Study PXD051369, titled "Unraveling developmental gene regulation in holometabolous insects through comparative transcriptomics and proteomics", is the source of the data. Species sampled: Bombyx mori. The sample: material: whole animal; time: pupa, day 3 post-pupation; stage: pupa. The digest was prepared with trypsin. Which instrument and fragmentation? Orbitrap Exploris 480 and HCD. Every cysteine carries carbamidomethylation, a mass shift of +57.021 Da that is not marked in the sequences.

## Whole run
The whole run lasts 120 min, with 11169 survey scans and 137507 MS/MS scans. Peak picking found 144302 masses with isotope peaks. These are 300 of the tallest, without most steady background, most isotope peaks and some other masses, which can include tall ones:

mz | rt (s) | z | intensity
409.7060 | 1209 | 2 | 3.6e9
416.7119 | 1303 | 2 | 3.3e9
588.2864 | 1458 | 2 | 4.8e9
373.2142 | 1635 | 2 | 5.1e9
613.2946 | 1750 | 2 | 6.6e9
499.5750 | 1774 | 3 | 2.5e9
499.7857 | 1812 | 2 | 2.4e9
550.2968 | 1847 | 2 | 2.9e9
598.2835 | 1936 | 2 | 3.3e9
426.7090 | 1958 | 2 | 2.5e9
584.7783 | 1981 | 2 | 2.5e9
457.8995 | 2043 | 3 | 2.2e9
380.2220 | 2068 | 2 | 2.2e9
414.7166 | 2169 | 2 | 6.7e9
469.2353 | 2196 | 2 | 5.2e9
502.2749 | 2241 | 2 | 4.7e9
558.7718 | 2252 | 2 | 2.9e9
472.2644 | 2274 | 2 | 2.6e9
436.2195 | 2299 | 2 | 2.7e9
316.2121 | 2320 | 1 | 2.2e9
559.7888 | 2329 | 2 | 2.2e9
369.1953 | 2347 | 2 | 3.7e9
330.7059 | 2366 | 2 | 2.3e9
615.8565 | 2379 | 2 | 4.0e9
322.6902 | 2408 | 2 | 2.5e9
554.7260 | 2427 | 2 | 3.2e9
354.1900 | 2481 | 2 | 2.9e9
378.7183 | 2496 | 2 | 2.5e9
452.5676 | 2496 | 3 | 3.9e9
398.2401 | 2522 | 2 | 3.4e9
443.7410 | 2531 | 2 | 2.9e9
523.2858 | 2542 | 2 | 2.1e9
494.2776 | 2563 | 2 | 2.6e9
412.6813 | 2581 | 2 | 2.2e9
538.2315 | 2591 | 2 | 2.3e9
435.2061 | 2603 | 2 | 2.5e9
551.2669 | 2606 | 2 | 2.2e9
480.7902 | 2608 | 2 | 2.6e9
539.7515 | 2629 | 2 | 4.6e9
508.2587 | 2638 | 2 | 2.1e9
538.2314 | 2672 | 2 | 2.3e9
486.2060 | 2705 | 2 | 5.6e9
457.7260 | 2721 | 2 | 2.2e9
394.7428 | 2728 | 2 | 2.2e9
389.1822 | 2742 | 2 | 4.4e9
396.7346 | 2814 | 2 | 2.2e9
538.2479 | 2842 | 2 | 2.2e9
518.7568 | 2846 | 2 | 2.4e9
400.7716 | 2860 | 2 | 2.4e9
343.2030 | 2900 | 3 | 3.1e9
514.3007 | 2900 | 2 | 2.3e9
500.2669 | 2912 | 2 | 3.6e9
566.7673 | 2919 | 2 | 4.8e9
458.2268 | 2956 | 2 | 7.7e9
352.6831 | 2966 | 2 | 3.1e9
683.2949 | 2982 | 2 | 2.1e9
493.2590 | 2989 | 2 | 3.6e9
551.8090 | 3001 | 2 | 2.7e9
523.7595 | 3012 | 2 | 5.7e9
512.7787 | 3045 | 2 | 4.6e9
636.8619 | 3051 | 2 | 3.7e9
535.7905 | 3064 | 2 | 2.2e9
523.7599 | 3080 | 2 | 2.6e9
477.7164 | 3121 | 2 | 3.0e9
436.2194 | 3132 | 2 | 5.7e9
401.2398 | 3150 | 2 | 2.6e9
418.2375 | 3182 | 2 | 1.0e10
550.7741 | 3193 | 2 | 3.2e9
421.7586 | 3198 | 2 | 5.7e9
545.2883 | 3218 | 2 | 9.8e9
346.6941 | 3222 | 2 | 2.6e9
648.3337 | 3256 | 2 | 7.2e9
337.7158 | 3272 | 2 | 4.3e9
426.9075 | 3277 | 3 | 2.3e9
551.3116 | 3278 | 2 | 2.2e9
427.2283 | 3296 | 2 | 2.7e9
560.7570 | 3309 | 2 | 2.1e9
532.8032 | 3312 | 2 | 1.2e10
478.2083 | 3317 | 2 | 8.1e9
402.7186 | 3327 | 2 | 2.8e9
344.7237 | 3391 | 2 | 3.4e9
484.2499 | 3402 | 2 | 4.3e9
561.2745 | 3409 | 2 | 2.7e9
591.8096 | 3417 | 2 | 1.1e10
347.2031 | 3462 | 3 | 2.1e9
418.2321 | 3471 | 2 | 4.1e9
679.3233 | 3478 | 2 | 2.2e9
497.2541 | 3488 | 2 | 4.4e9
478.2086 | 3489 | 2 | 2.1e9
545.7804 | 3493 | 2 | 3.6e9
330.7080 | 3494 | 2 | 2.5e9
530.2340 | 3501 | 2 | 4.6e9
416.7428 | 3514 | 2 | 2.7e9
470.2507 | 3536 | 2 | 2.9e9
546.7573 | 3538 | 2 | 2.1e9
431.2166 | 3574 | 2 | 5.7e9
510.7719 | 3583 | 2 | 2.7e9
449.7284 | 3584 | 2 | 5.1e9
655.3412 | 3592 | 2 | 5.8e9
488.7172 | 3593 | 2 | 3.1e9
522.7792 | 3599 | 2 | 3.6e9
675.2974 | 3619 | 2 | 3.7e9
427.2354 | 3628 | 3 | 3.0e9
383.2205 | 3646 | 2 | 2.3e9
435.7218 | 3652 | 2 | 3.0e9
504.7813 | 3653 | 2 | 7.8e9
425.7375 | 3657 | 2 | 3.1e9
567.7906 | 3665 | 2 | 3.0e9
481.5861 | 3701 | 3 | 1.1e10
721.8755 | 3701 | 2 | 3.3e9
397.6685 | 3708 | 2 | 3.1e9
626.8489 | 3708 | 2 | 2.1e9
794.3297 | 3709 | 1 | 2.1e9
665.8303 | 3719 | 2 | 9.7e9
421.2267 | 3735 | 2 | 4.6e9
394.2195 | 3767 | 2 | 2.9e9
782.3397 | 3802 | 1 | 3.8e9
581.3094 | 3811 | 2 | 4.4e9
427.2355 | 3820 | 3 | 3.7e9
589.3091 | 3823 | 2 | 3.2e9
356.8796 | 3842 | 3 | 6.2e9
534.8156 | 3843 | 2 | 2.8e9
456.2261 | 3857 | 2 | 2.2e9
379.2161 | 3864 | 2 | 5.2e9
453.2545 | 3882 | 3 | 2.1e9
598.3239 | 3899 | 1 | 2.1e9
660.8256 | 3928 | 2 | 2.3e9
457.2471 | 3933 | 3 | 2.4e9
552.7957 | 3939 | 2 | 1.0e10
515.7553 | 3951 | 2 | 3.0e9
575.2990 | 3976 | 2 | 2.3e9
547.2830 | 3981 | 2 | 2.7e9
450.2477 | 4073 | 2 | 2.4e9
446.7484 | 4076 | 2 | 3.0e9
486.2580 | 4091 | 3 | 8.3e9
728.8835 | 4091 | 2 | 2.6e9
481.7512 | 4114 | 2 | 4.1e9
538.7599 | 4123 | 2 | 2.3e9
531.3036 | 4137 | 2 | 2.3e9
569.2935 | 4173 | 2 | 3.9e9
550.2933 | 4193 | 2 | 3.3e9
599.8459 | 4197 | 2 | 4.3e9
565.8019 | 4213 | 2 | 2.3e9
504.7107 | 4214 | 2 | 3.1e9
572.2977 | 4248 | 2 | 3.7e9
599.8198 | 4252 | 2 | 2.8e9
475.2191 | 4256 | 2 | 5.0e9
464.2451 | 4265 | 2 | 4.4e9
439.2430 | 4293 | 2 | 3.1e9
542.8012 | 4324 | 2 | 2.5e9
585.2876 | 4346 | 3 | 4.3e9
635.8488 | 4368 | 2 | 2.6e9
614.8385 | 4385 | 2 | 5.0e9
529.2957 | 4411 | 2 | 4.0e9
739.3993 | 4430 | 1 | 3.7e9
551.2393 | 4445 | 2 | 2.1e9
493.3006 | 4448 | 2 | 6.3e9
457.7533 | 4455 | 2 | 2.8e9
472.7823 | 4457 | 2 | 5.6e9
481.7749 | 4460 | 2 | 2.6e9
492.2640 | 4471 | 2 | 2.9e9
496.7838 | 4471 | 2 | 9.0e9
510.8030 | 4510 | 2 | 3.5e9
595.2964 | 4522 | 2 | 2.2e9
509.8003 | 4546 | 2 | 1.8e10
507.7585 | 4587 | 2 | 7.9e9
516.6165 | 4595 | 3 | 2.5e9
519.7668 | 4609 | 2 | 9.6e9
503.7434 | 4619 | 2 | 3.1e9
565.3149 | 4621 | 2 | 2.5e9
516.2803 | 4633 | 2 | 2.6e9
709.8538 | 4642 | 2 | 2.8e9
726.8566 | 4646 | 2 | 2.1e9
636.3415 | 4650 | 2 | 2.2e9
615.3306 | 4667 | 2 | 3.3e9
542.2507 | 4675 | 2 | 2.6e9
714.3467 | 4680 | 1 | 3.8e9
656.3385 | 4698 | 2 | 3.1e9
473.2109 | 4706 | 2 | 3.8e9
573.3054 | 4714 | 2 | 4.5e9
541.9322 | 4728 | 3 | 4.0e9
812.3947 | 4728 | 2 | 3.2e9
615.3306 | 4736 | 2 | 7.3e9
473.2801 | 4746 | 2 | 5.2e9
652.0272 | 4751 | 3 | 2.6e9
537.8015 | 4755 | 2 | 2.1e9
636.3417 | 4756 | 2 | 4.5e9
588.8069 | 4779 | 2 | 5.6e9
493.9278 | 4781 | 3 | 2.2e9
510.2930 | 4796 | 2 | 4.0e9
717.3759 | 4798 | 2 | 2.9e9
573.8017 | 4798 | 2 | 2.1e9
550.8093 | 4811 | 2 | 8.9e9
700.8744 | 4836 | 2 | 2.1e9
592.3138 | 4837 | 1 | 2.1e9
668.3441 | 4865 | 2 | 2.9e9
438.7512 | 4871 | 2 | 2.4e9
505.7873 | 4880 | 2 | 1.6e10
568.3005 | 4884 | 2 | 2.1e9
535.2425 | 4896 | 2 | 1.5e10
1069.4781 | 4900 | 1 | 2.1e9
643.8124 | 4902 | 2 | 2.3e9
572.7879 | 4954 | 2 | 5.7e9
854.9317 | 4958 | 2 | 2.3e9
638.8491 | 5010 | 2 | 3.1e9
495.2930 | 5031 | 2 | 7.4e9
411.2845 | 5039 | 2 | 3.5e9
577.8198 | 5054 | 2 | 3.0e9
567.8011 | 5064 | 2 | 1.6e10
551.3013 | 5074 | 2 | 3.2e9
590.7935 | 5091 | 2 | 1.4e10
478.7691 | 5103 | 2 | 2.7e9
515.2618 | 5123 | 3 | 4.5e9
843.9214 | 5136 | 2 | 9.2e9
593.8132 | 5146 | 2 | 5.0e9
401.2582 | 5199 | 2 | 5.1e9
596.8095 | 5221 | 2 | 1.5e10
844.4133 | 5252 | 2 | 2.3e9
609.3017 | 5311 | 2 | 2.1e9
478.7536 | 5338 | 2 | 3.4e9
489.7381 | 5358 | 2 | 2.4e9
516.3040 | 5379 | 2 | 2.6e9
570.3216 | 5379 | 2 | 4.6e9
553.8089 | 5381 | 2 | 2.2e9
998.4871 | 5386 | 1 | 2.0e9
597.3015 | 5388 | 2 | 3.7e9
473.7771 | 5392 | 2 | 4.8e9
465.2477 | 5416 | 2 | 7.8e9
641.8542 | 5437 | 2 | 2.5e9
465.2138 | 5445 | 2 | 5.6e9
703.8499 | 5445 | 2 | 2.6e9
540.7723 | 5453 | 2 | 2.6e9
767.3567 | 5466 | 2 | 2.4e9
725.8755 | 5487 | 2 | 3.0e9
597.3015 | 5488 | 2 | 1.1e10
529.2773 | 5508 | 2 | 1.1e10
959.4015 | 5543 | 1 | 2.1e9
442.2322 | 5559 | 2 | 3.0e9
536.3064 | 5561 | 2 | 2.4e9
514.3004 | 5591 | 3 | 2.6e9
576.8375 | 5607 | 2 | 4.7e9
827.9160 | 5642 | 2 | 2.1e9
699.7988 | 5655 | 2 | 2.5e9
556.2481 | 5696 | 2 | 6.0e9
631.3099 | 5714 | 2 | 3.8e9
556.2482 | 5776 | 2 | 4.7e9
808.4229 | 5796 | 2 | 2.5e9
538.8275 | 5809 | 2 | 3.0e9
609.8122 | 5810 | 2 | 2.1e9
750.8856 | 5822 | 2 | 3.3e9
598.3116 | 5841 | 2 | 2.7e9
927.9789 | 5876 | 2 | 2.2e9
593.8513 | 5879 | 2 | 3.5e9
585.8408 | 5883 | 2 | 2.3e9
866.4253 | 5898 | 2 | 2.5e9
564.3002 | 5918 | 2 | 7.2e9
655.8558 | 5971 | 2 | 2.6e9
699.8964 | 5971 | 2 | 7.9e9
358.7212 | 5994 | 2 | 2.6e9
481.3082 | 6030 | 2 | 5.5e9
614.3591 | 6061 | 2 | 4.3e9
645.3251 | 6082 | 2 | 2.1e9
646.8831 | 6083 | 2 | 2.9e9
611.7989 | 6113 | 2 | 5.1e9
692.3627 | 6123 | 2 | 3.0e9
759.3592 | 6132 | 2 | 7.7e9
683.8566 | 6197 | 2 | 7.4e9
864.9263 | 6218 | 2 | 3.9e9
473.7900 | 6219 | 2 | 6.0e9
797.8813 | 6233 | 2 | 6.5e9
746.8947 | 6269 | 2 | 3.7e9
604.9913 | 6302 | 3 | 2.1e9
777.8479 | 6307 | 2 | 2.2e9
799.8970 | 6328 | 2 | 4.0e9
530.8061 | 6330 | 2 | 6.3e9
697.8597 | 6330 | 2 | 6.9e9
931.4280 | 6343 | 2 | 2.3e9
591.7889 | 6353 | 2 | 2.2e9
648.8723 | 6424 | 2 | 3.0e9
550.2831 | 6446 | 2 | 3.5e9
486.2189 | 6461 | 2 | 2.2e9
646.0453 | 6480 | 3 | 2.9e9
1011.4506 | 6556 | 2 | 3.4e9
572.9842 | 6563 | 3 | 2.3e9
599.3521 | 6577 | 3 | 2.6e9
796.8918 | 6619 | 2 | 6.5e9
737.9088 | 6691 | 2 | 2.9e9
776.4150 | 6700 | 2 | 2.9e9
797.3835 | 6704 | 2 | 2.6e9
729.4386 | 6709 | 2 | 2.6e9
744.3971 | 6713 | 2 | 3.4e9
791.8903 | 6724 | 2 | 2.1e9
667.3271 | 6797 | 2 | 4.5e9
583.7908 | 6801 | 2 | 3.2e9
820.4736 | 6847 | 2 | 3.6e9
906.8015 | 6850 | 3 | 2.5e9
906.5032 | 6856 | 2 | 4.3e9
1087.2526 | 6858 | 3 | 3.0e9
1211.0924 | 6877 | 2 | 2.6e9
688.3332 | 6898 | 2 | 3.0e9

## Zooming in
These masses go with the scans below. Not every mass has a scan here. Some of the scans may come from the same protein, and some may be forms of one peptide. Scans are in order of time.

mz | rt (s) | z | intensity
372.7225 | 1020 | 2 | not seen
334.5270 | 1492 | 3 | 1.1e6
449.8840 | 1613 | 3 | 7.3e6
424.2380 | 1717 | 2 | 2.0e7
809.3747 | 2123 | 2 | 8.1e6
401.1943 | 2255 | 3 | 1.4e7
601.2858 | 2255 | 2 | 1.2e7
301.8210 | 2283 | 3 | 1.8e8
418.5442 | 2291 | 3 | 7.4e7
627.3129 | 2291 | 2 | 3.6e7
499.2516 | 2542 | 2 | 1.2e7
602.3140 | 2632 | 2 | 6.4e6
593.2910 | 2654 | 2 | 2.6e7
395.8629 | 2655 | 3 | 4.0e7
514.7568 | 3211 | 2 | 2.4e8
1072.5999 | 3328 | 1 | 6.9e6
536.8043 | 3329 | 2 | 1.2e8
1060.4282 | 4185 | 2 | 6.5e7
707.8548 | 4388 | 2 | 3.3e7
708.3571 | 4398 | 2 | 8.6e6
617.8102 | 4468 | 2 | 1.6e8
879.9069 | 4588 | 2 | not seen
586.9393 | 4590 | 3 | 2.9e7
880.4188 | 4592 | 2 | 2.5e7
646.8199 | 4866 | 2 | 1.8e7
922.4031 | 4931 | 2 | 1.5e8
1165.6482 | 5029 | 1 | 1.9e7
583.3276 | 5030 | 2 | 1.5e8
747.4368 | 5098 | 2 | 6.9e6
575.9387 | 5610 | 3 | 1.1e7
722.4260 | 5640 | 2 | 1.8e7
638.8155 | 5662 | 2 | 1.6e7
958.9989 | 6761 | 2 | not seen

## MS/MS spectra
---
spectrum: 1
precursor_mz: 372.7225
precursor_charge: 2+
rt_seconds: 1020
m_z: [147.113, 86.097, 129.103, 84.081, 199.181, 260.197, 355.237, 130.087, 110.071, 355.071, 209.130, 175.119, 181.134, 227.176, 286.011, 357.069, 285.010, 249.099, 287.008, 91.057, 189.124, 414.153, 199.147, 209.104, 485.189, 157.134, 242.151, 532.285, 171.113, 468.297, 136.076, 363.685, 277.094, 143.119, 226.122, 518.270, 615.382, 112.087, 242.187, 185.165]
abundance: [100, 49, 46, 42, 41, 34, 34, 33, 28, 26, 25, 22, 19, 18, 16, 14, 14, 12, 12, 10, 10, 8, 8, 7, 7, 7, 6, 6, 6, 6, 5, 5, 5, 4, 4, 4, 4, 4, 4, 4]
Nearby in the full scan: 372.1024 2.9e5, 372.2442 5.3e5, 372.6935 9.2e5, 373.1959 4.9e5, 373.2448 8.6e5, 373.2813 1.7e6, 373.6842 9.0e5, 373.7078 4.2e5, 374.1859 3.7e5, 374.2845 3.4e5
Ion assignments: none
Candidates, best first: none found

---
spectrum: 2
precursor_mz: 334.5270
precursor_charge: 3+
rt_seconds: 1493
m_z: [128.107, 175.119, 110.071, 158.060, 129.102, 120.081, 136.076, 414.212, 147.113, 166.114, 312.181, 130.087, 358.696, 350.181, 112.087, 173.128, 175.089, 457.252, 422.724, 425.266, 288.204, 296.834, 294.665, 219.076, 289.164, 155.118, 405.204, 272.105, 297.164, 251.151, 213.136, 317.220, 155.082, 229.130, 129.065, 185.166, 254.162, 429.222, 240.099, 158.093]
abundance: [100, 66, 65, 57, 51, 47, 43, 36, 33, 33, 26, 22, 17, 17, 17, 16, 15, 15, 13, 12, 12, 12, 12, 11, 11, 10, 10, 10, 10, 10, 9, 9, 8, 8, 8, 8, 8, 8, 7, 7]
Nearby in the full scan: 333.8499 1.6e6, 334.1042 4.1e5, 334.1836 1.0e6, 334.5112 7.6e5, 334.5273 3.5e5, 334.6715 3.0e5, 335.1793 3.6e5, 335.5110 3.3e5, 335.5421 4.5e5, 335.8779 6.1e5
Ion assignments:
| m/z | ion |
|---|---|
| 175.119 | y1 |
| 288.204 | y2 |
| 425.266 | y3 |
| 213.136 | y3^2 |
| 312.181 | y5^2 |
| 296.834 | y8^3 |
| 251.151 | b2 |
| 289.164 | b6^2 |
| 158.093 | y1-NH3 |
| 110.071 | immonium H |
| 112.087 | immonium R-NH3 |
Candidates, best first: {"LHAGPTHLR": "99%"}

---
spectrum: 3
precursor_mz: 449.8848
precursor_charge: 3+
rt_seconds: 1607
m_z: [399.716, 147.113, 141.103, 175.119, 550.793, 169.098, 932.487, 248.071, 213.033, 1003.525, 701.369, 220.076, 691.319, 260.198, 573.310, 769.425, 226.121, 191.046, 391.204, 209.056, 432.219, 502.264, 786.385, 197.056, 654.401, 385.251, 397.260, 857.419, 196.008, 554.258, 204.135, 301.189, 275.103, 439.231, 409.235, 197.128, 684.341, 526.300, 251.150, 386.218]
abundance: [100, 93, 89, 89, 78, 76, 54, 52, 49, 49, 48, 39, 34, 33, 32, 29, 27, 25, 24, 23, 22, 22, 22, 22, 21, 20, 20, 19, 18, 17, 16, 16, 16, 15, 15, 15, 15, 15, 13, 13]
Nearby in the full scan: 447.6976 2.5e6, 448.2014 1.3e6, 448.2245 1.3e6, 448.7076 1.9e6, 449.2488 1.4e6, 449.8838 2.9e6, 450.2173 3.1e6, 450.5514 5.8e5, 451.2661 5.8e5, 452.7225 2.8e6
Ion assignments:
| m/z | ion |
|---|---|
| 147.113 | y1 |
| 260.198 | y2 |
| 397.260 | y3 |
| 526.300 | y4 |
| 654.401 | y5 |
| 769.425 | y6 |
| 932.487 | y7 |
| 1003.525 | y8 |
| 502.264 | y8^2 |
| 550.793 | y9^2 |
| 248.071 | b2 |
| 220.076 | a2 |
Candidates, best first: {"SCPAYDKEHLK": "99%"}

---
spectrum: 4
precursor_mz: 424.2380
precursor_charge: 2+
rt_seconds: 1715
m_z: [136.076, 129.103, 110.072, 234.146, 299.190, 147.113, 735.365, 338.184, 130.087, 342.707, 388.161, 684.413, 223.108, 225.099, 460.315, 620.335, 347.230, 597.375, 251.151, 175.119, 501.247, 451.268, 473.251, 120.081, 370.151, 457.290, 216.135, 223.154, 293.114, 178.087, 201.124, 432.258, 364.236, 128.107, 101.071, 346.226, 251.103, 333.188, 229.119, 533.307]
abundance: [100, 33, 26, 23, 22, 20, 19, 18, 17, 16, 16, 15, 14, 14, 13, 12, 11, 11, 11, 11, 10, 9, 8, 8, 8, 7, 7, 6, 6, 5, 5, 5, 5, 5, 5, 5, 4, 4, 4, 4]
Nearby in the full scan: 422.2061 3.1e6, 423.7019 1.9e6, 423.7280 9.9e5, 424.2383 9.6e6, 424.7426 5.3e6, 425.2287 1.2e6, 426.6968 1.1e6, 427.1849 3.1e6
Ion assignments:
| m/z | ion |
|---|---|
| 147.113 | y1 |
| 234.146 | y2 |
| 347.230 | y3 |
| 460.315 | y4 |
| 597.375 | y5 |
| 299.190 | y5^2 |
| 342.707 | y6^2 |
| 251.103 | b2 |
| 388.161 | b3 |
| 501.247 | b4 |
| 129.103 | y1-H2O |
| 130.087 | y1-NH3 |
| 216.135 | y2-H2O |
| 370.151 | b3-H2O |
| 223.108 | a2 |
| 473.251 | a4 |
| 201.124 | internal IS |
| 223.154 | internal HL-CO |
| 225.099 | internal SH |
| 251.151 | internal HL |
| 338.184 | internal SHL |
| 364.236 | internal HLI |
| 451.268 | internal SHLI |
| 110.072 | immonium H |
| 136.076 | immonium Y |
Candidates, best first: {"YSHLISK": "99%"}

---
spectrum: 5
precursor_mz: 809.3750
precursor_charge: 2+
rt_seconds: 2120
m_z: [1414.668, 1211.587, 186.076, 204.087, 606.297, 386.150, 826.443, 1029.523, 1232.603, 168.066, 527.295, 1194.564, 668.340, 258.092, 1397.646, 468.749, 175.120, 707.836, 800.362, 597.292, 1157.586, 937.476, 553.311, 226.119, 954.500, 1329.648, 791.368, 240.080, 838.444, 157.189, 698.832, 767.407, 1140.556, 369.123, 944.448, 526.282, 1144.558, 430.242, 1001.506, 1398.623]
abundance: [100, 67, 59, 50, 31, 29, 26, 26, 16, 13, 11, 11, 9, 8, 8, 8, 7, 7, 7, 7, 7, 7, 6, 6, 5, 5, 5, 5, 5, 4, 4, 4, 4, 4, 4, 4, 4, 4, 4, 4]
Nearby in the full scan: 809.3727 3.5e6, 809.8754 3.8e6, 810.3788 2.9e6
Ion assignments:
| m/z | ion |
|---|---|
| 175.120 | y1 |
| 430.242 | y4 |
| 944.448 | y9 |
| 1144.558 | y11 |
| 1329.648 | y14 |
| 800.362 | precursor-H2O^2 |
Candidates, best first: {"CQGGATVQAEADSPAR": "90%"}

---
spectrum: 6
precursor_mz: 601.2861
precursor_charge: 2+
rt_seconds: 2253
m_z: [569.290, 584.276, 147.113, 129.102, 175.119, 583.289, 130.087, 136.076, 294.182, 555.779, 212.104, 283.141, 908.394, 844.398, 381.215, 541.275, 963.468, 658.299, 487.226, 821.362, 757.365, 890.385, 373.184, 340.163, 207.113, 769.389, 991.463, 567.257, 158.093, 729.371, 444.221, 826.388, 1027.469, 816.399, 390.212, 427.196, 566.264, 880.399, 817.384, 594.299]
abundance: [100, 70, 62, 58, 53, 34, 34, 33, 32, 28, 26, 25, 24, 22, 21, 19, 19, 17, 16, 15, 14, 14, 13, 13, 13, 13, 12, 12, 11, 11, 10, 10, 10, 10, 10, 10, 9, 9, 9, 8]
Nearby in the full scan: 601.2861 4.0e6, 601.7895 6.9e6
Ion assignments:
| m/z | ion |
|---|---|
| 147.113 | y1 |
| 294.182 | y2 |
| 381.215 | y3 |
| 769.389 | y7 |
| 658.299 | b6 |
| 821.362 | b7 |
| 908.394 | b8 |
| 129.102 | y1-H2O |
| 130.087 | y1-NH3 |
| 583.289 | y5-H2O |
| 584.276 | y5-NH3 |
| 594.299 | b6-CH4SO |
| 757.365 | b7-CH4SO |
| 844.398 | b8-CH4SO |
| 890.385 | b8-H2O |
| 991.463 | b9-CH4SO |
| 880.399 | a8 |
| 569.290 | precursor-CH4SO^2 |
| 136.076 | immonium Y |
Candidates, best first: {"M[+15.9949]REPAGYSFK": "99%"}

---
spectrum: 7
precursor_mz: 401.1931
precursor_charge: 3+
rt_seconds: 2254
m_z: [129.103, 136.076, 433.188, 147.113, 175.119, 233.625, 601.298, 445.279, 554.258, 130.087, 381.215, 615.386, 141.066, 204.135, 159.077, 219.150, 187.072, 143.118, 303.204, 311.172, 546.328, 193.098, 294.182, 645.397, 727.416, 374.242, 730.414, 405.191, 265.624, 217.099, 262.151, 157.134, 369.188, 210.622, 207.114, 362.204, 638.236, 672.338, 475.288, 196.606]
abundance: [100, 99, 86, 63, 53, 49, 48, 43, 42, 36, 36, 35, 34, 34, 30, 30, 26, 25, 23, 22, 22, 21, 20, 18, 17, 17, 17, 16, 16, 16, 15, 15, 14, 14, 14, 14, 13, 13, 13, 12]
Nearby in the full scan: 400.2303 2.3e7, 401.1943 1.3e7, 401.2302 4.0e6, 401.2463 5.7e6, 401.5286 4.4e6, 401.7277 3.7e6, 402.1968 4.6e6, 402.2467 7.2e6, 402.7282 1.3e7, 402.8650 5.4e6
Same neutral mass as scan 6, at another charge and at about the same time. The peaks in common include that scan's y1, y2 and y3.
Ion assignments:
| m/z | ion |
|---|---|
| 147.113 | y1 |
| 294.182 | y2 |
| 381.215 | y3 |
| 601.298 | y5 |
| 672.338 | y6 |
| 433.188 | b3 |
| 217.099 | b3^2 |
| 265.624 | b4^2 |
| 129.103 | y1-H2O |
| 130.087 | y1-NH3 |
| 369.188 | b3-CH4SO |
| 405.191 | a3 |
| 136.076 | immonium Y |
Candidates, best first: {"M[+15.9949]REPAGYSFK": "99%"}

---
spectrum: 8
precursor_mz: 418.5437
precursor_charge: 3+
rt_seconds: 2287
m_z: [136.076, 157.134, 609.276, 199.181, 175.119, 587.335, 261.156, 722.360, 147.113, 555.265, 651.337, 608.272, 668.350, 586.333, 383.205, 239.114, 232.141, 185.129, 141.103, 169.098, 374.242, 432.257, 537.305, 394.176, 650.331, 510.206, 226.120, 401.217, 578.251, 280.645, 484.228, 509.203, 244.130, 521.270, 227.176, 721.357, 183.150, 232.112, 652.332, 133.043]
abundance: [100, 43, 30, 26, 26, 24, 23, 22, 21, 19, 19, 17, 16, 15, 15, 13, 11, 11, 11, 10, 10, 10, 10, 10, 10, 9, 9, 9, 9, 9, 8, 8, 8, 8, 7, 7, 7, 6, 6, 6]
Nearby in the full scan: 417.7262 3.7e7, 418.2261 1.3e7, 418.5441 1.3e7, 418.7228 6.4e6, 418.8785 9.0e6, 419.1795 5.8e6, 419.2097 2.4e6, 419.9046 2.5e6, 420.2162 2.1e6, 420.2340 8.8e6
Ion assignments:
| m/z | ion |
|---|---|
| 147.113 | y1 |
| 261.156 | y2 |
| 374.242 | y3 |
| 537.305 | y4 |
| 244.130 | y2-NH3 |
| 136.076 | immonium Y |
Candidates, best first: {"YTHSVEYLNK": "99%"}

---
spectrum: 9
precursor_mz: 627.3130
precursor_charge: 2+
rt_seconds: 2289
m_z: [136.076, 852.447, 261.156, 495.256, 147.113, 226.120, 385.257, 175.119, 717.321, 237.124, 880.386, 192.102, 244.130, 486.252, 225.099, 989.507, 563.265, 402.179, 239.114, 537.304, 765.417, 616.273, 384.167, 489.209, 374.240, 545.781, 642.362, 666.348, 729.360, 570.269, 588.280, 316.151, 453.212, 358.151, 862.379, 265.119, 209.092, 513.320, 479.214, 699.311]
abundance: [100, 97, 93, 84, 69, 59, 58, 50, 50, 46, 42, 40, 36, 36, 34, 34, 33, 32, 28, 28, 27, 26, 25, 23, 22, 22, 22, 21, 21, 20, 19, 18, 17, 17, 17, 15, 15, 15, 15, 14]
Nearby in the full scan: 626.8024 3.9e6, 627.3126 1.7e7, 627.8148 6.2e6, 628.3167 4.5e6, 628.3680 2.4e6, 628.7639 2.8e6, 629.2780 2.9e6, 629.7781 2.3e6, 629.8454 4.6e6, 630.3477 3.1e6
The same neutral mass as scan 8, in a different charge state and at about the same time. Shared peaks include that scan's y1, y2, y3 and y4.
Ion assignments:
| m/z | ion |
|---|---|
| 147.113 | y1 |
| 261.156 | y2 |
| 374.240 | y3 |
| 537.304 | y4 |
| 666.348 | y5 |
| 765.417 | y6 |
| 852.447 | y7 |
| 989.507 | y8 |
| 495.256 | y8^2 |
| 545.781 | y9^2 |
| 265.119 | b2 |
| 402.179 | b3 |
| 489.209 | b4 |
| 588.280 | b5 |
| 717.321 | b6 |
| 880.386 | b7 |
| 244.130 | y2-NH3 |
| 486.252 | y8-H2O^2 |
| 384.167 | b3-H2O |
| 570.269 | b5-H2O |
| 699.311 | b6-H2O |
| 862.379 | b7-H2O |
| 237.124 | a2 |
| 225.099 | internal HS |
| 239.114 | internal TH |
| 316.151 | internal SVE |
| 453.212 | internal HSVE |
| 479.214 | internal SVEY |
| 136.076 | immonium Y |
Candidates, best first: {"YTHSVEYLNK": "99%"}

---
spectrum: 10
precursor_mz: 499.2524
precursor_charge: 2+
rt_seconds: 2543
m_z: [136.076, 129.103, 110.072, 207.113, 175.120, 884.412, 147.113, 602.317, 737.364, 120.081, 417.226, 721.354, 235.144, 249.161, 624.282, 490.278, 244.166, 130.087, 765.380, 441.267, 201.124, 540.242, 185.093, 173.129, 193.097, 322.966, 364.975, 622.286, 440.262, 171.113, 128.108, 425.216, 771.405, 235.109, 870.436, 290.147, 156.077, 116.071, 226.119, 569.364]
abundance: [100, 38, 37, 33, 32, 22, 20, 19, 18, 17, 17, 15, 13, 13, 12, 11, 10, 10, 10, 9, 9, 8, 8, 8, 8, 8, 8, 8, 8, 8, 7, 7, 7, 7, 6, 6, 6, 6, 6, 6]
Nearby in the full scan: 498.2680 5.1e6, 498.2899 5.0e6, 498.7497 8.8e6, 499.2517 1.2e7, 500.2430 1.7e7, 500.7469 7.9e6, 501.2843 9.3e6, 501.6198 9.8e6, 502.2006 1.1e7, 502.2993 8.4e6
Ion assignments:
| m/z | ion |
|---|---|
| 175.120 | y1 |
| 425.216 | y3 |
| 540.242 | y4 |
| 884.412 | y8 |
| 171.113 | b2 |
| 136.076 | immonium Y |
Candidates, best first: {"LGSSIDYSR": "99%"}

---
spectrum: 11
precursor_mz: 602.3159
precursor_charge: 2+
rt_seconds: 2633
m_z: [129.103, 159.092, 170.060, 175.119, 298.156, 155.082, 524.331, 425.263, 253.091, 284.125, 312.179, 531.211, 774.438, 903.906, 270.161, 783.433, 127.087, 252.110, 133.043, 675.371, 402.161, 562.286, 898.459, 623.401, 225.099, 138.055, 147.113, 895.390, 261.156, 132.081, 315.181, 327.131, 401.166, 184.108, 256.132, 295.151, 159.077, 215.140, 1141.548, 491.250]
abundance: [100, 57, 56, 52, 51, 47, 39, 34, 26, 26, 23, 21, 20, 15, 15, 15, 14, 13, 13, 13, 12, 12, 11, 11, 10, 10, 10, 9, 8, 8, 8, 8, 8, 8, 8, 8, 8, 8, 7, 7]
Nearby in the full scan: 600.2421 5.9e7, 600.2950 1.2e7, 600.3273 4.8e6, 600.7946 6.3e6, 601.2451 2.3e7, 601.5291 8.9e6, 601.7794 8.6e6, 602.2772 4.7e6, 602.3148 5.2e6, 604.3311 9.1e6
Ion assignments: none
Candidates, best first: none found
Some peaks fit a peptide that may have been co-isolated: WKPGEPNDSHNNEDCVVIHR [z=4] - y1 175.119, y2 312.179, b2 315.181, y3 425.263, y4 524.331, y5 623.401, y6 783.433, y7 898.459, y9 1141.548

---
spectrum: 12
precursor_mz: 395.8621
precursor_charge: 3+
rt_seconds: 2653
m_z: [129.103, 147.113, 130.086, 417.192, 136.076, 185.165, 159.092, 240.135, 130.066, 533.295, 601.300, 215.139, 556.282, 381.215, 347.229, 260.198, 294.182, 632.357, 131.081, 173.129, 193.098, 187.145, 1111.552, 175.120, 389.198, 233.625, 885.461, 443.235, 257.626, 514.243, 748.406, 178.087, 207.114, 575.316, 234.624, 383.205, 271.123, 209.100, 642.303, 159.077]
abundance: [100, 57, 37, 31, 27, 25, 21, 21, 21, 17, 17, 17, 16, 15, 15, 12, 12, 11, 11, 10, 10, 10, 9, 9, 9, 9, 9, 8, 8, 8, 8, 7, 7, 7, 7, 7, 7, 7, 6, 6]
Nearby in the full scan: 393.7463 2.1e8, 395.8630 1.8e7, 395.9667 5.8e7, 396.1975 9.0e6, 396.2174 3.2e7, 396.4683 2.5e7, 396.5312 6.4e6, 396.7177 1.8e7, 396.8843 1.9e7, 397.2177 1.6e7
Compared with scan 7, this peptide measures about 15.99 Da lighter. Recurring here: that scan's y1, y2, y3 and y5. Shifted by that mass, divided by the ion's charge: scan 7's b3 to 417.192, b3^2 to 209.100, b4^2 to 257.626.
Ion assignments:
| m/z | ion |
|---|---|
| 147.113 | y1 |
| 294.182 | y2 |
| 381.215 | y3 |
| 601.300 | y5 |
| 417.192 | b3 |
| 209.100 | b3^2 |
| 514.243 | b4 |
| 257.626 | b4^2 |
| 642.303 | b6 |
| 129.103 | y1-H2O |
| 130.086 | y1-NH3 |
| 271.123 | b2-NH3 |
| 389.198 | a3 |
| 383.205 | internal REP |
| 136.076 | immonium Y |
Candidates, best first: {"MREPAGYSFK": "99%"}
Likely interfering peptide: VIEKPEHNTWSIK [z=4] - y2 260.198, y3 347.229, y6 748.406, y7 885.461, y9 1111.552

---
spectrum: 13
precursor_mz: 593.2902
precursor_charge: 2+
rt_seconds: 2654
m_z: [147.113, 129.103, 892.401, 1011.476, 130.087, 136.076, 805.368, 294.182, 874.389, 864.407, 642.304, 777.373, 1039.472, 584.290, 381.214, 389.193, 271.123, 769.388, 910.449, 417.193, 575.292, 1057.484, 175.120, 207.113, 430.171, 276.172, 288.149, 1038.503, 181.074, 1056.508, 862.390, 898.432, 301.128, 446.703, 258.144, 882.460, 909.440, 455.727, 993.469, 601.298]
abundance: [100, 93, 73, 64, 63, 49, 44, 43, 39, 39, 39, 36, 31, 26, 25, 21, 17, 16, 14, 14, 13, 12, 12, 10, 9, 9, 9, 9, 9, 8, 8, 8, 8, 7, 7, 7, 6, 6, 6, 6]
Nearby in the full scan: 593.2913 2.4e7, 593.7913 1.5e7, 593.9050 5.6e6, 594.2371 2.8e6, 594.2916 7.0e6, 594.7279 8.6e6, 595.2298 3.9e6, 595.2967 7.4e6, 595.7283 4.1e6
The same neutral mass as scan 12, in a different charge state and at about the same time. Shared peaks include scan 12's b3, b6, y1, y2, y3 and y5.
Ion assignments:
| m/z | ion |
|---|---|
| 147.113 | y1 |
| 294.182 | y2 |
| 381.214 | y3 |
| 601.298 | y5 |
| 769.388 | y7 |
| 898.432 | y8 |
| 288.149 | b2 |
| 417.193 | b3 |
| 642.304 | b6 |
| 805.368 | b7 |
| 892.401 | b8 |
| 446.703 | b8^2 |
| 1039.472 | b9 |
| 129.103 | y1-H2O |
| 130.087 | y1-NH3 |
| 276.172 | y2-H2O |
| 271.123 | b2-NH3 |
| 874.389 | b8-H2O |
| 389.193 | a3 |
| 777.373 | a7 |
| 864.407 | a8 |
| 1011.476 | a9 |
| 584.290 | precursor-H2O^2 |
| 136.076 | immonium Y |
Candidates, best first: {"MREPAGYSFK": "99%"}

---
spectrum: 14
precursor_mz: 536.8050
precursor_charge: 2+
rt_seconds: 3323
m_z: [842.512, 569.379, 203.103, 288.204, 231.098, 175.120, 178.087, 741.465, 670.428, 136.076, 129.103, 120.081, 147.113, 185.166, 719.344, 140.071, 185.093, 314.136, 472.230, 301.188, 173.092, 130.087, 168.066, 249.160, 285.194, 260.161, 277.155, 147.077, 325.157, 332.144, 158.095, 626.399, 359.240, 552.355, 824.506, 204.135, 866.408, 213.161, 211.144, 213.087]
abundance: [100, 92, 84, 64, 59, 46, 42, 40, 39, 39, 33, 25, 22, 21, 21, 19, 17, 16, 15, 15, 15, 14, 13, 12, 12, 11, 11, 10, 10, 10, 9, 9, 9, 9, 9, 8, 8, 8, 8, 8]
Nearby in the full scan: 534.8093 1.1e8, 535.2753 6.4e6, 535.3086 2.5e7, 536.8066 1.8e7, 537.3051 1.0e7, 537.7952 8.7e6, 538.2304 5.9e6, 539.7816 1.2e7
Ion assignments:
| m/z | ion |
|---|---|
| 175.120 | y1 |
| 359.240 | y3 |
| 569.379 | y5 |
| 285.194 | y5^2 |
| 670.428 | y6 |
| 741.465 | y7 |
| 842.512 | y8 |
| 231.098 | b2 |
| 332.144 | b3 |
| 158.095 | y1-NH3 |
| 552.355 | y5-NH3 |
| 824.506 | y8-H2O |
| 213.087 | b2-H2O |
| 314.136 | b3-H2O |
| 203.103 | a2 |
| 173.092 | internal TA |
| 211.144 | internal PL |
Candidates, best first: {"TETATPLLAR": "99%"}

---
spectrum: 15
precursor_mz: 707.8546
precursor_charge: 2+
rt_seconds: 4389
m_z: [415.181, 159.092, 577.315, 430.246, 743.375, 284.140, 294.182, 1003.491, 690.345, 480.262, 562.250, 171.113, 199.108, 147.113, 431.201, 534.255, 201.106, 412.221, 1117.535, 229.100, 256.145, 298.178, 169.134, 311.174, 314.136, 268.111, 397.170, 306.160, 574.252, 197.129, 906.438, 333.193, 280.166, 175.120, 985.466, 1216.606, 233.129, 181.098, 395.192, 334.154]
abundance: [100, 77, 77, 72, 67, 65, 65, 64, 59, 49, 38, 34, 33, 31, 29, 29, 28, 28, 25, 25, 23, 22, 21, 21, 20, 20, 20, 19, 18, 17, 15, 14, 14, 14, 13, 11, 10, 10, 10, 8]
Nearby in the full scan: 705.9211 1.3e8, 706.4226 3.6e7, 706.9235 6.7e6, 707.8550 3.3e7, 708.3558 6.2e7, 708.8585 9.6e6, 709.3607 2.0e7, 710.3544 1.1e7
Ion assignments:
| m/z | ion |
|---|---|
| 147.113 | y1 |
| 333.193 | y2 |
| 430.246 | y3 |
| 743.375 | y6 |
| 906.438 | y7 |
| 1003.491 | y8 |
| 1117.535 | y9 |
| 1216.606 | y10 |
| 199.108 | b2 |
| 298.178 | b3 |
| 412.221 | b4 |
| 985.466 | b9 |
| 181.098 | b2-H2O |
| 280.166 | b3-H2O |
| 395.192 | b4-NH3 |
| 171.113 | a2 |
| 169.134 | internal PV-CO |
| 197.129 | internal PV |
| 256.145 | internal PW-CO |
| 284.140 | internal PW |
| 311.174 | internal PVN |
| 314.136 | internal PTD |
| 574.252 | internal PYPTD |
| 159.092 | immonium W |
Candidates, best first: {"TPVNPYPTDPWK": "99%"}

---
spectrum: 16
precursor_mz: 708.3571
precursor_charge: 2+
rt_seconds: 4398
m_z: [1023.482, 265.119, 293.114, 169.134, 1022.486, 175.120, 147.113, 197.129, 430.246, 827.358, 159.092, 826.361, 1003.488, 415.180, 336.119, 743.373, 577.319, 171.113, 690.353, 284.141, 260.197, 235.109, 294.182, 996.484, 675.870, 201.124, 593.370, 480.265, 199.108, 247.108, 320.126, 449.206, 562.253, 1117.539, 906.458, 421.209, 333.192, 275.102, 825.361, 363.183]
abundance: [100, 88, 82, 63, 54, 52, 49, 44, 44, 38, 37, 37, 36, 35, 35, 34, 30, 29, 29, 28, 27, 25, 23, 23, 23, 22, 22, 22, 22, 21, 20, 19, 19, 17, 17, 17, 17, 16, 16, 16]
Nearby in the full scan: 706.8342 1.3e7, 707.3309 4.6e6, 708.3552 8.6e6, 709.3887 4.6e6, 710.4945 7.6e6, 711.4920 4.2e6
Ion assignments:
| m/z | ion |
|---|---|
| 147.113 | y1 |
| 333.192 | y2 |
| 430.246 | y3 |
| 743.373 | y6 |
| 1003.488 | y8 |
| 1117.539 | y9 |
| 199.108 | b2 |
| 363.183 | y6-H2O^2 |
| 171.113 | a2 |
| 159.092 | immonium W |
Candidates, best first: {"TPVNPYPTDPWK via the M+1 peak": "99%"}

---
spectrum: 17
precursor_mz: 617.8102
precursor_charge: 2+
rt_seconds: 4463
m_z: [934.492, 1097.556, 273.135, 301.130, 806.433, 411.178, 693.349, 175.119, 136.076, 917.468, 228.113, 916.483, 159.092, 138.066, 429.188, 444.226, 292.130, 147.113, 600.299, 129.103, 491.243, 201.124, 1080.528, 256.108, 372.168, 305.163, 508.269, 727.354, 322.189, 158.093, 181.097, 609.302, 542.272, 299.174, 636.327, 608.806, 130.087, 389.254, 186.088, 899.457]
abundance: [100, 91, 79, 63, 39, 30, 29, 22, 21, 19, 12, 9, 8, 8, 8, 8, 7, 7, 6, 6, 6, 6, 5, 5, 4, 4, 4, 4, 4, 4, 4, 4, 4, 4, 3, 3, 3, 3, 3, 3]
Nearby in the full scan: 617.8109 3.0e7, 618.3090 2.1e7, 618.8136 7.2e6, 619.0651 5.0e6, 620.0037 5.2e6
Ion assignments:
| m/z | ion |
|---|---|
| 175.119 | y1 |
| 322.189 | y2 |
| 508.269 | y3 |
| 636.327 | y4 |
| 693.349 | y5 |
| 806.433 | y6 |
| 934.492 | y7 |
| 1097.556 | y8 |
| 301.130 | b2 |
| 429.188 | b3 |
| 542.272 | b4 |
| 727.354 | b6 |
| 158.093 | y1-NH3 |
| 305.163 | y2-NH3 |
| 491.243 | y3-NH3 |
| 917.468 | y7-NH3 |
| 1080.528 | y8-NH3 |
| 411.178 | b3-H2O |
| 273.135 | a2 |
| 608.806 | precursor-H2O^2 |
| 609.302 | precursor-NH3^2 |
| 186.088 | internal GQ |
| 292.130 | internal YQ |
| 299.174 | internal QLG |
| 372.168 | internal GQW |
| 136.076 | immonium Y |
| 159.092 | immonium W |
Candidates, best first: {"HYQLGQWFR": "99%"}

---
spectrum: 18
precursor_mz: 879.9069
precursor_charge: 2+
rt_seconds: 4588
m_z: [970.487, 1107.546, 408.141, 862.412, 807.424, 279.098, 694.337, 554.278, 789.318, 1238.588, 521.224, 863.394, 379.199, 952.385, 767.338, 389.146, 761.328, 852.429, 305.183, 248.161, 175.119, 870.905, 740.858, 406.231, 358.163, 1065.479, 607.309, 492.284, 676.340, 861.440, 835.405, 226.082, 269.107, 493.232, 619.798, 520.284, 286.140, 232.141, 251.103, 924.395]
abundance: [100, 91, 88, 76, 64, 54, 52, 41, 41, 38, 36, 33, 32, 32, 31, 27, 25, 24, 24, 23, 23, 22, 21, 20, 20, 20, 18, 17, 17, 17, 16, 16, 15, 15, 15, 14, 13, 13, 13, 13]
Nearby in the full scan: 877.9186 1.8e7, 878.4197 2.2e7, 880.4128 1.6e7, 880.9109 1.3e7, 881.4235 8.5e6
Ion assignments:
| m/z | ion |
|---|---|
| 248.161 | y2 |
| 305.183 | y3 |
| 406.231 | y4 |
| 607.309 | y6 |
| 694.337 | y7 |
| 807.424 | y8 |
| 970.487 | y9 |
| 1107.546 | y10 |
| 554.278 | y10^2 |
| 1238.588 | y11 |
| 619.798 | y11^2 |
| 676.340 | y12^2 |
| 740.858 | y13^2 |
| 279.098 | b2 |
| 408.141 | b3 |
| 521.224 | b4 |
| 952.385 | b7 |
| 1065.479 | b8 |
| 251.103 | a2 |
| 493.232 | a4 |
| 924.395 | a7 |
| 870.905 | precursor-H2O^2 |
| 269.107 | internal MH |
| 358.163 | internal DEL |
Candidates, best first: {"YDELMHYLSSNTGTK": "99%"}

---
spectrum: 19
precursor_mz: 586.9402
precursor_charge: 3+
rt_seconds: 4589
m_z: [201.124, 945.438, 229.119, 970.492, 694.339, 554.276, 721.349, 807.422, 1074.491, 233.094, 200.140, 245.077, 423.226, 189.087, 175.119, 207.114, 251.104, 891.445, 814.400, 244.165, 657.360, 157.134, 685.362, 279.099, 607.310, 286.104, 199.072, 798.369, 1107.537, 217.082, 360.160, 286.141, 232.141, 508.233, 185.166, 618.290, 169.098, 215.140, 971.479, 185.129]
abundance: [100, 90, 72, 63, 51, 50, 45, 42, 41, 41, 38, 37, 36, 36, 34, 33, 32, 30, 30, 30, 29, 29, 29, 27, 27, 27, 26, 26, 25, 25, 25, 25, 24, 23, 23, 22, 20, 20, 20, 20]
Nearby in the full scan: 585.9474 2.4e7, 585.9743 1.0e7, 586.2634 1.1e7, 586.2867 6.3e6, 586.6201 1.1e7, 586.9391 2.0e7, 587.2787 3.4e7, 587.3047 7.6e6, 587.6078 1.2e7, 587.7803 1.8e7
Same neutral mass as scan 18, at another charge and at about the same time. Shared peaks include scan 18's b2, y6, y7, y8, y9, y10 and y10^2.
Ion assignments:
| m/z | ion |
|---|---|
| 607.310 | y6 |
| 694.339 | y7 |
| 807.422 | y8 |
| 970.492 | y9 |
| 1107.537 | y10 |
| 554.276 | y10^2 |
| 798.369 | y14^2 |
| 279.099 | b2 |
| 251.104 | a2 |
Candidates, best first: {"YDELMHYLSSNTGTK": "99%"}
Likely interfering peptide: VEMEVYFEK [z=2] - b2 229.119, b3 360.160, y3 423.226, y5 685.362, y6 814.400, y7 945.438, y8 1074.491

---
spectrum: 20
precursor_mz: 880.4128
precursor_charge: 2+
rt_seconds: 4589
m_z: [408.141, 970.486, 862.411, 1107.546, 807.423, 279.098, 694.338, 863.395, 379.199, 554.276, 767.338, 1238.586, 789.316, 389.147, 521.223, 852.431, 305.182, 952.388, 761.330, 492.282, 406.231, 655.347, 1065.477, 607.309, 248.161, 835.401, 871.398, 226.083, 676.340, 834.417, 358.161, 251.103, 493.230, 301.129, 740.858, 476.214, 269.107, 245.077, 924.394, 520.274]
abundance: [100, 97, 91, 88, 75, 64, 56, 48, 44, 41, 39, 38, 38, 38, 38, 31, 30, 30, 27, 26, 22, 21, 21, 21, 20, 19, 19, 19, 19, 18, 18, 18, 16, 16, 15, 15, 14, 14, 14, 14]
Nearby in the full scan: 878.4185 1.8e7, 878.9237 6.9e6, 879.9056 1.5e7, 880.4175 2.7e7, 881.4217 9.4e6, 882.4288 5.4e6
Ion assignments:
| m/z | ion |
|---|---|
| 248.161 | y2 |
| 305.182 | y3 |
| 406.231 | y4 |
| 520.274 | y5 |
| 607.309 | y6 |
| 694.338 | y7 |
| 807.423 | y8 |
| 970.486 | y9 |
| 1107.546 | y10 |
| 554.276 | y10^2 |
| 1238.586 | y11 |
| 676.340 | y12^2 |
| 740.858 | y13^2 |
| 279.098 | b2 |
| 408.141 | b3 |
| 521.223 | b4 |
| 952.388 | b7 |
| 1065.477 | b8 |
| 251.103 | a2 |
| 493.230 | a4 |
| 924.394 | a7 |
| 871.398 | precursor-NH3^2 |
| 245.077 | internal DE |
| 269.107 | internal MH |
| 301.129 | internal HY |
| 358.161 | internal DEL |
Candidates, best first: {"YDELMHYLSSNTGTK via the M+1 peak": "90%"}

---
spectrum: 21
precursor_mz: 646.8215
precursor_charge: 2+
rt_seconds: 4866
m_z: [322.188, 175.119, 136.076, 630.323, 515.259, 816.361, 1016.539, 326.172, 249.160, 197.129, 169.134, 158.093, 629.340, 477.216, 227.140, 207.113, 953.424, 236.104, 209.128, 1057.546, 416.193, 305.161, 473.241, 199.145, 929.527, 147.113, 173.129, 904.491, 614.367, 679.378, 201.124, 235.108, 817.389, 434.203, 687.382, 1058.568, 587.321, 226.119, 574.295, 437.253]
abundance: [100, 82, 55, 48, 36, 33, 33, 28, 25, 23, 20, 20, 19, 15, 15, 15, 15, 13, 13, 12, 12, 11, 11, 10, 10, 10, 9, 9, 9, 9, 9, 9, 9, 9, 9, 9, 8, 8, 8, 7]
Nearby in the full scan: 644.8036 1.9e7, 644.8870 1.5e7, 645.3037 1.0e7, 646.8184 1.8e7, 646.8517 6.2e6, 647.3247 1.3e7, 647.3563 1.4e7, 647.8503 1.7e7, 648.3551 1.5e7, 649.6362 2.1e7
Ion assignments:
| m/z | ion |
|---|---|
| 175.119 | y1 |
| 437.253 | y3 |
| 679.378 | y5 |
| 904.491 | y7 |
| 158.093 | y1-NH3 |
| 136.076 | immonium Y |
Candidates, best first: {"[-17.0265]-QYNPQEIYVR": "90%"}

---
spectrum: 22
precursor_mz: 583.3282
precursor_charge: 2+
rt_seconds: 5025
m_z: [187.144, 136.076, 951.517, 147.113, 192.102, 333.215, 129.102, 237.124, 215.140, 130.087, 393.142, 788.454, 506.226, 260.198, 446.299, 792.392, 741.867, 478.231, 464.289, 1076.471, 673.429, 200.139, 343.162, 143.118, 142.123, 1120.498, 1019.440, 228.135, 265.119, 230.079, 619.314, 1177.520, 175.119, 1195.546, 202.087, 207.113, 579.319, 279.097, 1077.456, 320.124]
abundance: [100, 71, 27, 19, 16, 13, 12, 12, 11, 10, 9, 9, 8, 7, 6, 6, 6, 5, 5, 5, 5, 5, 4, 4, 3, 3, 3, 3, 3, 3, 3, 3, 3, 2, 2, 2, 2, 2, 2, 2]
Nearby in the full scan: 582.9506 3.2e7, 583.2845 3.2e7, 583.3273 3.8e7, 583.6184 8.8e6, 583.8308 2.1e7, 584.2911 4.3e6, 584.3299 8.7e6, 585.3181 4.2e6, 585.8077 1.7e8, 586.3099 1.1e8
Ion assignments:
| m/z | ion |
|---|---|
| 147.113 | y1 |
| 333.215 | y3 |
| 446.299 | y4 |
| 673.429 | y6 |
| 788.454 | y7 |
| 951.517 | y8 |
| 215.140 | b2 |
| 129.102 | y1-H2O |
| 130.087 | y1-NH3 |
| 187.144 | a2 |
| 200.139 | internal NL-CO |
| 228.135 | internal NL |
| 230.079 | internal DN |
| 279.097 | internal YD |
| 343.162 | internal DNL |
| 393.142 | internal YDN |
| 506.226 | internal IYDN |
| 136.076 | immonium Y |
Candidates, best first: {"TIYDNLISVK": "99%"}

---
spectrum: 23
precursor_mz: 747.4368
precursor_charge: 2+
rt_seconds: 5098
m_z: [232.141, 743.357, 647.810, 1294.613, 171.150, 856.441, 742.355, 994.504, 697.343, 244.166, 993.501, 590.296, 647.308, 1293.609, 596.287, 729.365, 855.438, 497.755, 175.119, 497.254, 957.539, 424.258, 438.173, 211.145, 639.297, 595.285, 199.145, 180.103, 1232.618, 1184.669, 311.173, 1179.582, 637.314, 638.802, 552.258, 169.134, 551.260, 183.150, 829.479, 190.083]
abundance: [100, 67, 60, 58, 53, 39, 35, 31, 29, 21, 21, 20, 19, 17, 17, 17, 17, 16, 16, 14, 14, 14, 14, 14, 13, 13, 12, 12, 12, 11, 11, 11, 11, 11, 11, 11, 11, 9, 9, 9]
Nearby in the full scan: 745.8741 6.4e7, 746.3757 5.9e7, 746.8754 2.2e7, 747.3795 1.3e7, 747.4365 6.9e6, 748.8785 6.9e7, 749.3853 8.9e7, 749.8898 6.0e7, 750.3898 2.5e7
Ion assignments:
| m/z | ion |
|---|---|
| 244.166 | y2 |
| 829.479 | y8 |
| 957.539 | y9 |
| 1184.669 | y11 |
| 211.145 | b2 |
| 424.258 | b4 |
| 183.150 | a2 |
Candidates, best first: {"LPVNIQTVVASQPK": "90%"}

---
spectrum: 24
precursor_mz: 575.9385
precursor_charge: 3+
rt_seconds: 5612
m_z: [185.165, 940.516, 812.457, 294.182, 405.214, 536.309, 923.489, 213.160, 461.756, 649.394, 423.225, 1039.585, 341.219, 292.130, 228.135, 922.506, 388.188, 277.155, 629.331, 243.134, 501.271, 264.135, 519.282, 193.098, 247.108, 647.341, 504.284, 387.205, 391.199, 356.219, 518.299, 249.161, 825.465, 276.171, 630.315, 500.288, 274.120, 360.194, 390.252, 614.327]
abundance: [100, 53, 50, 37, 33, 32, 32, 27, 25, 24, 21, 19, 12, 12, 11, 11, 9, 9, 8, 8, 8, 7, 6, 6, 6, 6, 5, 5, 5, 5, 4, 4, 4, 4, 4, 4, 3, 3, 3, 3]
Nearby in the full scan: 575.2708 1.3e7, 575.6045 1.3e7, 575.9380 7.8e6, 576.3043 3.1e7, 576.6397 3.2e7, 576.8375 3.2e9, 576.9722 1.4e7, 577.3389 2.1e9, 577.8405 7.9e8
Ion assignments: none
Candidates, best first: unknown
Some peaks fit a peptide that may have been co-isolated: IVQYIIEFK [z=2] - b2 213.160, y2 294.182, b3 341.219, y3 423.225, b4 504.284, y4 536.309, y5 649.394, y6 812.457, y7 940.516, y8 1039.585

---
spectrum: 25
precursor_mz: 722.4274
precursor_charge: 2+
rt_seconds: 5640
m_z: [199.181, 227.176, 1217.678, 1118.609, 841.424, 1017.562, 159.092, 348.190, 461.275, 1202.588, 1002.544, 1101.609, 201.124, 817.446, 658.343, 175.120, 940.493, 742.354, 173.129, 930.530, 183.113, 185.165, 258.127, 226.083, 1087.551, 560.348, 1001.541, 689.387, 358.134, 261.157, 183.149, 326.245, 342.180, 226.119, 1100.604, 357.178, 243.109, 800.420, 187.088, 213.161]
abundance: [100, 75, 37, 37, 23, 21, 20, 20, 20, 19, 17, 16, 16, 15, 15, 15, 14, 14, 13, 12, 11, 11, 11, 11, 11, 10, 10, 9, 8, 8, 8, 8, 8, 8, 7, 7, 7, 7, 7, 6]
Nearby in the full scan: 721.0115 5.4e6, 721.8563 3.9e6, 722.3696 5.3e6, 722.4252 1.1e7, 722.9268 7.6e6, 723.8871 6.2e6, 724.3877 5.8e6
Ion assignments:
| m/z | ion |
|---|---|
| 261.157 | y2 |
| 348.190 | y3 |
| 461.275 | y4 |
| 560.348 | y5 |
| 689.387 | y6 |
| 817.446 | y7 |
| 930.530 | y8 |
| 1017.562 | y9 |
| 1118.609 | y10 |
| 1217.678 | y11 |
| 227.176 | b2 |
| 326.245 | b3 |
| 800.420 | y7-NH3 |
| 1100.604 | y10-H2O |
| 199.181 | a2 |
| 173.129 | internal VT-CO |
| 183.113 | internal VT-H2O |
| 185.165 | internal IV-CO |
| 201.124 | internal VT |
| 213.161 | internal IV |
| 357.178 | internal QEV |
Candidates, best first: {"IIVTSIQEVISNK": "99%"}

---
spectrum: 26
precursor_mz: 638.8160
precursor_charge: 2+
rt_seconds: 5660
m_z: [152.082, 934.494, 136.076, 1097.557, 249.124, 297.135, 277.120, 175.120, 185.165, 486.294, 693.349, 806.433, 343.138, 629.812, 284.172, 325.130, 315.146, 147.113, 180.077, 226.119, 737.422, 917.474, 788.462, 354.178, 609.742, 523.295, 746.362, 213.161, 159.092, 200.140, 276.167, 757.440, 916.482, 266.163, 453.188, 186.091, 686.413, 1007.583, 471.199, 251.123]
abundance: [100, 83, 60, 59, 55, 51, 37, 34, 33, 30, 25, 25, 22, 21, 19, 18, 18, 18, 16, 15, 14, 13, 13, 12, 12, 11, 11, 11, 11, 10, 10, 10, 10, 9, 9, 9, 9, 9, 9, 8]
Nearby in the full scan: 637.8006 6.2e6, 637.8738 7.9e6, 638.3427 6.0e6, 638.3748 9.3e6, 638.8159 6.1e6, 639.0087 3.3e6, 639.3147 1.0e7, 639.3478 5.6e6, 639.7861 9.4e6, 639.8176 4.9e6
Compared with scan 17, this peptide measures about 42.01 Da heavier. The peaks in common include that scan's y1, y5, y6, y7 and y8. Moved by the same mass: scan 17's b2 to 343.138, b3 to 471.199.
Ion assignments:
| m/z | ion |
|---|---|
| 175.120 | y1 |
| 693.349 | y5 |
| 806.433 | y6 |
| 934.494 | y7 |
| 1097.557 | y8 |
| 180.077 | b1 |
| 343.138 | b2 |
| 471.199 | b3 |
| 917.474 | y7-NH3 |
| 325.130 | b2-H2O |
| 453.188 | b3-H2O |
| 152.082 | a1 |
| 315.146 | a2 |
| 629.812 | precursor-H2O^2 |
| 136.076 | immonium Y |
| 159.092 | immonium W |
Candidates, best first: {"[+42.0106]-HYQLGQWFR": "80%"}

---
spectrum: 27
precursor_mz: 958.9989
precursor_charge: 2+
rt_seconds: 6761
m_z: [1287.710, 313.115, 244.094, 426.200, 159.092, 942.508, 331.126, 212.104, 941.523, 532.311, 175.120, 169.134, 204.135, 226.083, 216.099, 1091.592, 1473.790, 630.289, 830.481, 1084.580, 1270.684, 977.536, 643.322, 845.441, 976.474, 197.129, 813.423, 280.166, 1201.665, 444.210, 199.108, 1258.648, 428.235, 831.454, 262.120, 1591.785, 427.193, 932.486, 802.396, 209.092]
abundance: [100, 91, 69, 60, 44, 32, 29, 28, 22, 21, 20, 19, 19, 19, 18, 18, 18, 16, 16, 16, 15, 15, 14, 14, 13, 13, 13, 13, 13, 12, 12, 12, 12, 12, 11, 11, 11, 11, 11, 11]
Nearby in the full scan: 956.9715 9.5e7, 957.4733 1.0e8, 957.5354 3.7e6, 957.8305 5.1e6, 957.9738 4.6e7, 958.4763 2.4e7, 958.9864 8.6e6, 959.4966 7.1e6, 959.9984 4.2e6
Ion assignments:
| m/z | ion |
|---|---|
| 204.135 | y2 |
| 532.311 | y5 |
| 830.481 | y8 |
| 977.536 | y9 |
| 1091.592 | y10 |
| 1287.710 | y12 |
| 1473.790 | y13 |
| 244.094 | b2 |
| 331.126 | b3 |
| 444.210 | b4 |
| 630.289 | b5 |
| 1270.684 | y12-NH3 |
| 226.083 | b2-H2O |
| 313.115 | b3-H2O |
| 426.200 | b4-H2O |
| 216.099 | a2 |
| 169.134 | internal PV-CO |
| 197.129 | internal PV |
| 262.120 | internal NF |
| 643.322 | internal PVNFGQ |
| 159.092 | immonium W |
Candidates, best first: {"NESLWPVNFGQLTNIGK": "99%"}

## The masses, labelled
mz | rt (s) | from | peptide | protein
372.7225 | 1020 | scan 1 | unknown | -
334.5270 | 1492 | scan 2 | LHAGPTHLR | mitogen-activated protein kinase kinase kinase (A0A8R2GB46)
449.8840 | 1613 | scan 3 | SCPAYDKEHLK | acid phosphatase (A0A8R2QTC4)
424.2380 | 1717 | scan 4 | YSHLISK | acid phosphatase (A0A8R2QTC4)
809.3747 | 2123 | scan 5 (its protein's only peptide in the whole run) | CQGGATVQAEADSPAR | Uncharacterized protein (A0A8R2M4T5) (rests on one peptide)
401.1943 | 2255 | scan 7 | M[+15.9949]REPAGYSFK | acid phosphatase (A0A8R2QTC4)
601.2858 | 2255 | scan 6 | M[+15.9949]REPAGYSFK | acid phosphatase (A0A8R2QTC4)
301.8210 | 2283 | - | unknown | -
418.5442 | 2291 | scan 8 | YTHSVEYLNK | acid phosphatase (A0A8R2QTC4)
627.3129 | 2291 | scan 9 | YTHSVEYLNK | acid phosphatase (A0A8R2QTC4)
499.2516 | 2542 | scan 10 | LGSSIDYSR | mitogen-activated protein kinase kinase kinase (A0A8R2GB46)
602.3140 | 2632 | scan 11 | unknown | -
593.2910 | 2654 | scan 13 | MREPAGYSFK | acid phosphatase (A0A8R2QTC4)
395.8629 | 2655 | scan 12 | MREPAGYSFK | acid phosphatase (A0A8R2QTC4)
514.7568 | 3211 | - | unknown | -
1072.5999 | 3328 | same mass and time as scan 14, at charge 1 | TETATPLLAR | acid phosphatase (A0A8R2QTC4)
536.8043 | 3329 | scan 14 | TETATPLLAR | acid phosphatase (A0A8R2QTC4)
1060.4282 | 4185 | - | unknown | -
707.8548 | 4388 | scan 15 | TPVNPYPTDPWK | acid phosphatase (A0A8R2QTC4)
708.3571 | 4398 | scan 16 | TPVNPYPTDPWK via the M+1 peak | acid phosphatase (A0A8R2QTC4)
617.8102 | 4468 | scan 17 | HYQLGQWFR | acid phosphatase (A0A8R2QTC4)
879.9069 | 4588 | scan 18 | YDELMHYLSSNTGTK | acid phosphatase (A0A8R2QTC4)
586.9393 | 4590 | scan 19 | YDELMHYLSSNTGTK | acid phosphatase (A0A8R2QTC4)
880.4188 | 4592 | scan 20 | YDELMHYLSSNTGTK via the M+1 peak | acid phosphatase (A0A8R2QTC4)
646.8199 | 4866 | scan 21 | [-17.0265]-QYNPQEIYVR | acid phosphatase (A0A8R2QTC4)
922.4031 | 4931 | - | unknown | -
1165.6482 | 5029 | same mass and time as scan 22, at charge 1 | TIYDNLISVK | acid phosphatase (A0A8R2QTC4)
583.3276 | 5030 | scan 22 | TIYDNLISVK | acid phosphatase (A0A8R2QTC4)
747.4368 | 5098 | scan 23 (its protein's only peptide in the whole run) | LPVNIQTVVASQPK | DUF7041 domain-containing protein (A0A8R2ATT3) (rests on one peptide)
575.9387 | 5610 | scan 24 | unknown | -
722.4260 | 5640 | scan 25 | IIVTSIQEVISNK | acid phosphatase (A0A8R2QTC4)
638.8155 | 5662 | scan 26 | [+42.0106]-HYQLGQWFR (uncertain) | acid phosphatase (A0A8R2QTC4), if the peptide is right
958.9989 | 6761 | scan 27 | NESLWPVNFGQLTNIGK | acid phosphatase (A0A8R2QTC4)

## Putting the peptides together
- Scans 2 and 10: 2 peptides of mitogen-activated protein kinase kinase kinase (A0A8R2GB46). These scans cover residues 891-899 and 1304-1312 of its 1378 residues.
- Scans 3, 4, 6, 7, 8, 9, 12, 13, 14, 15, 16, 17, 18, 19, 20, 21, 22, 25 and 27: 12 peptides of acid phosphatase (A0A8R2QTC4). These scans cover residues 33-61, 64-72, 75-91, 145-165, 169-183, 219-238, 247-259 and 348-357 of its 431 residues. Scan 26 may belong here too.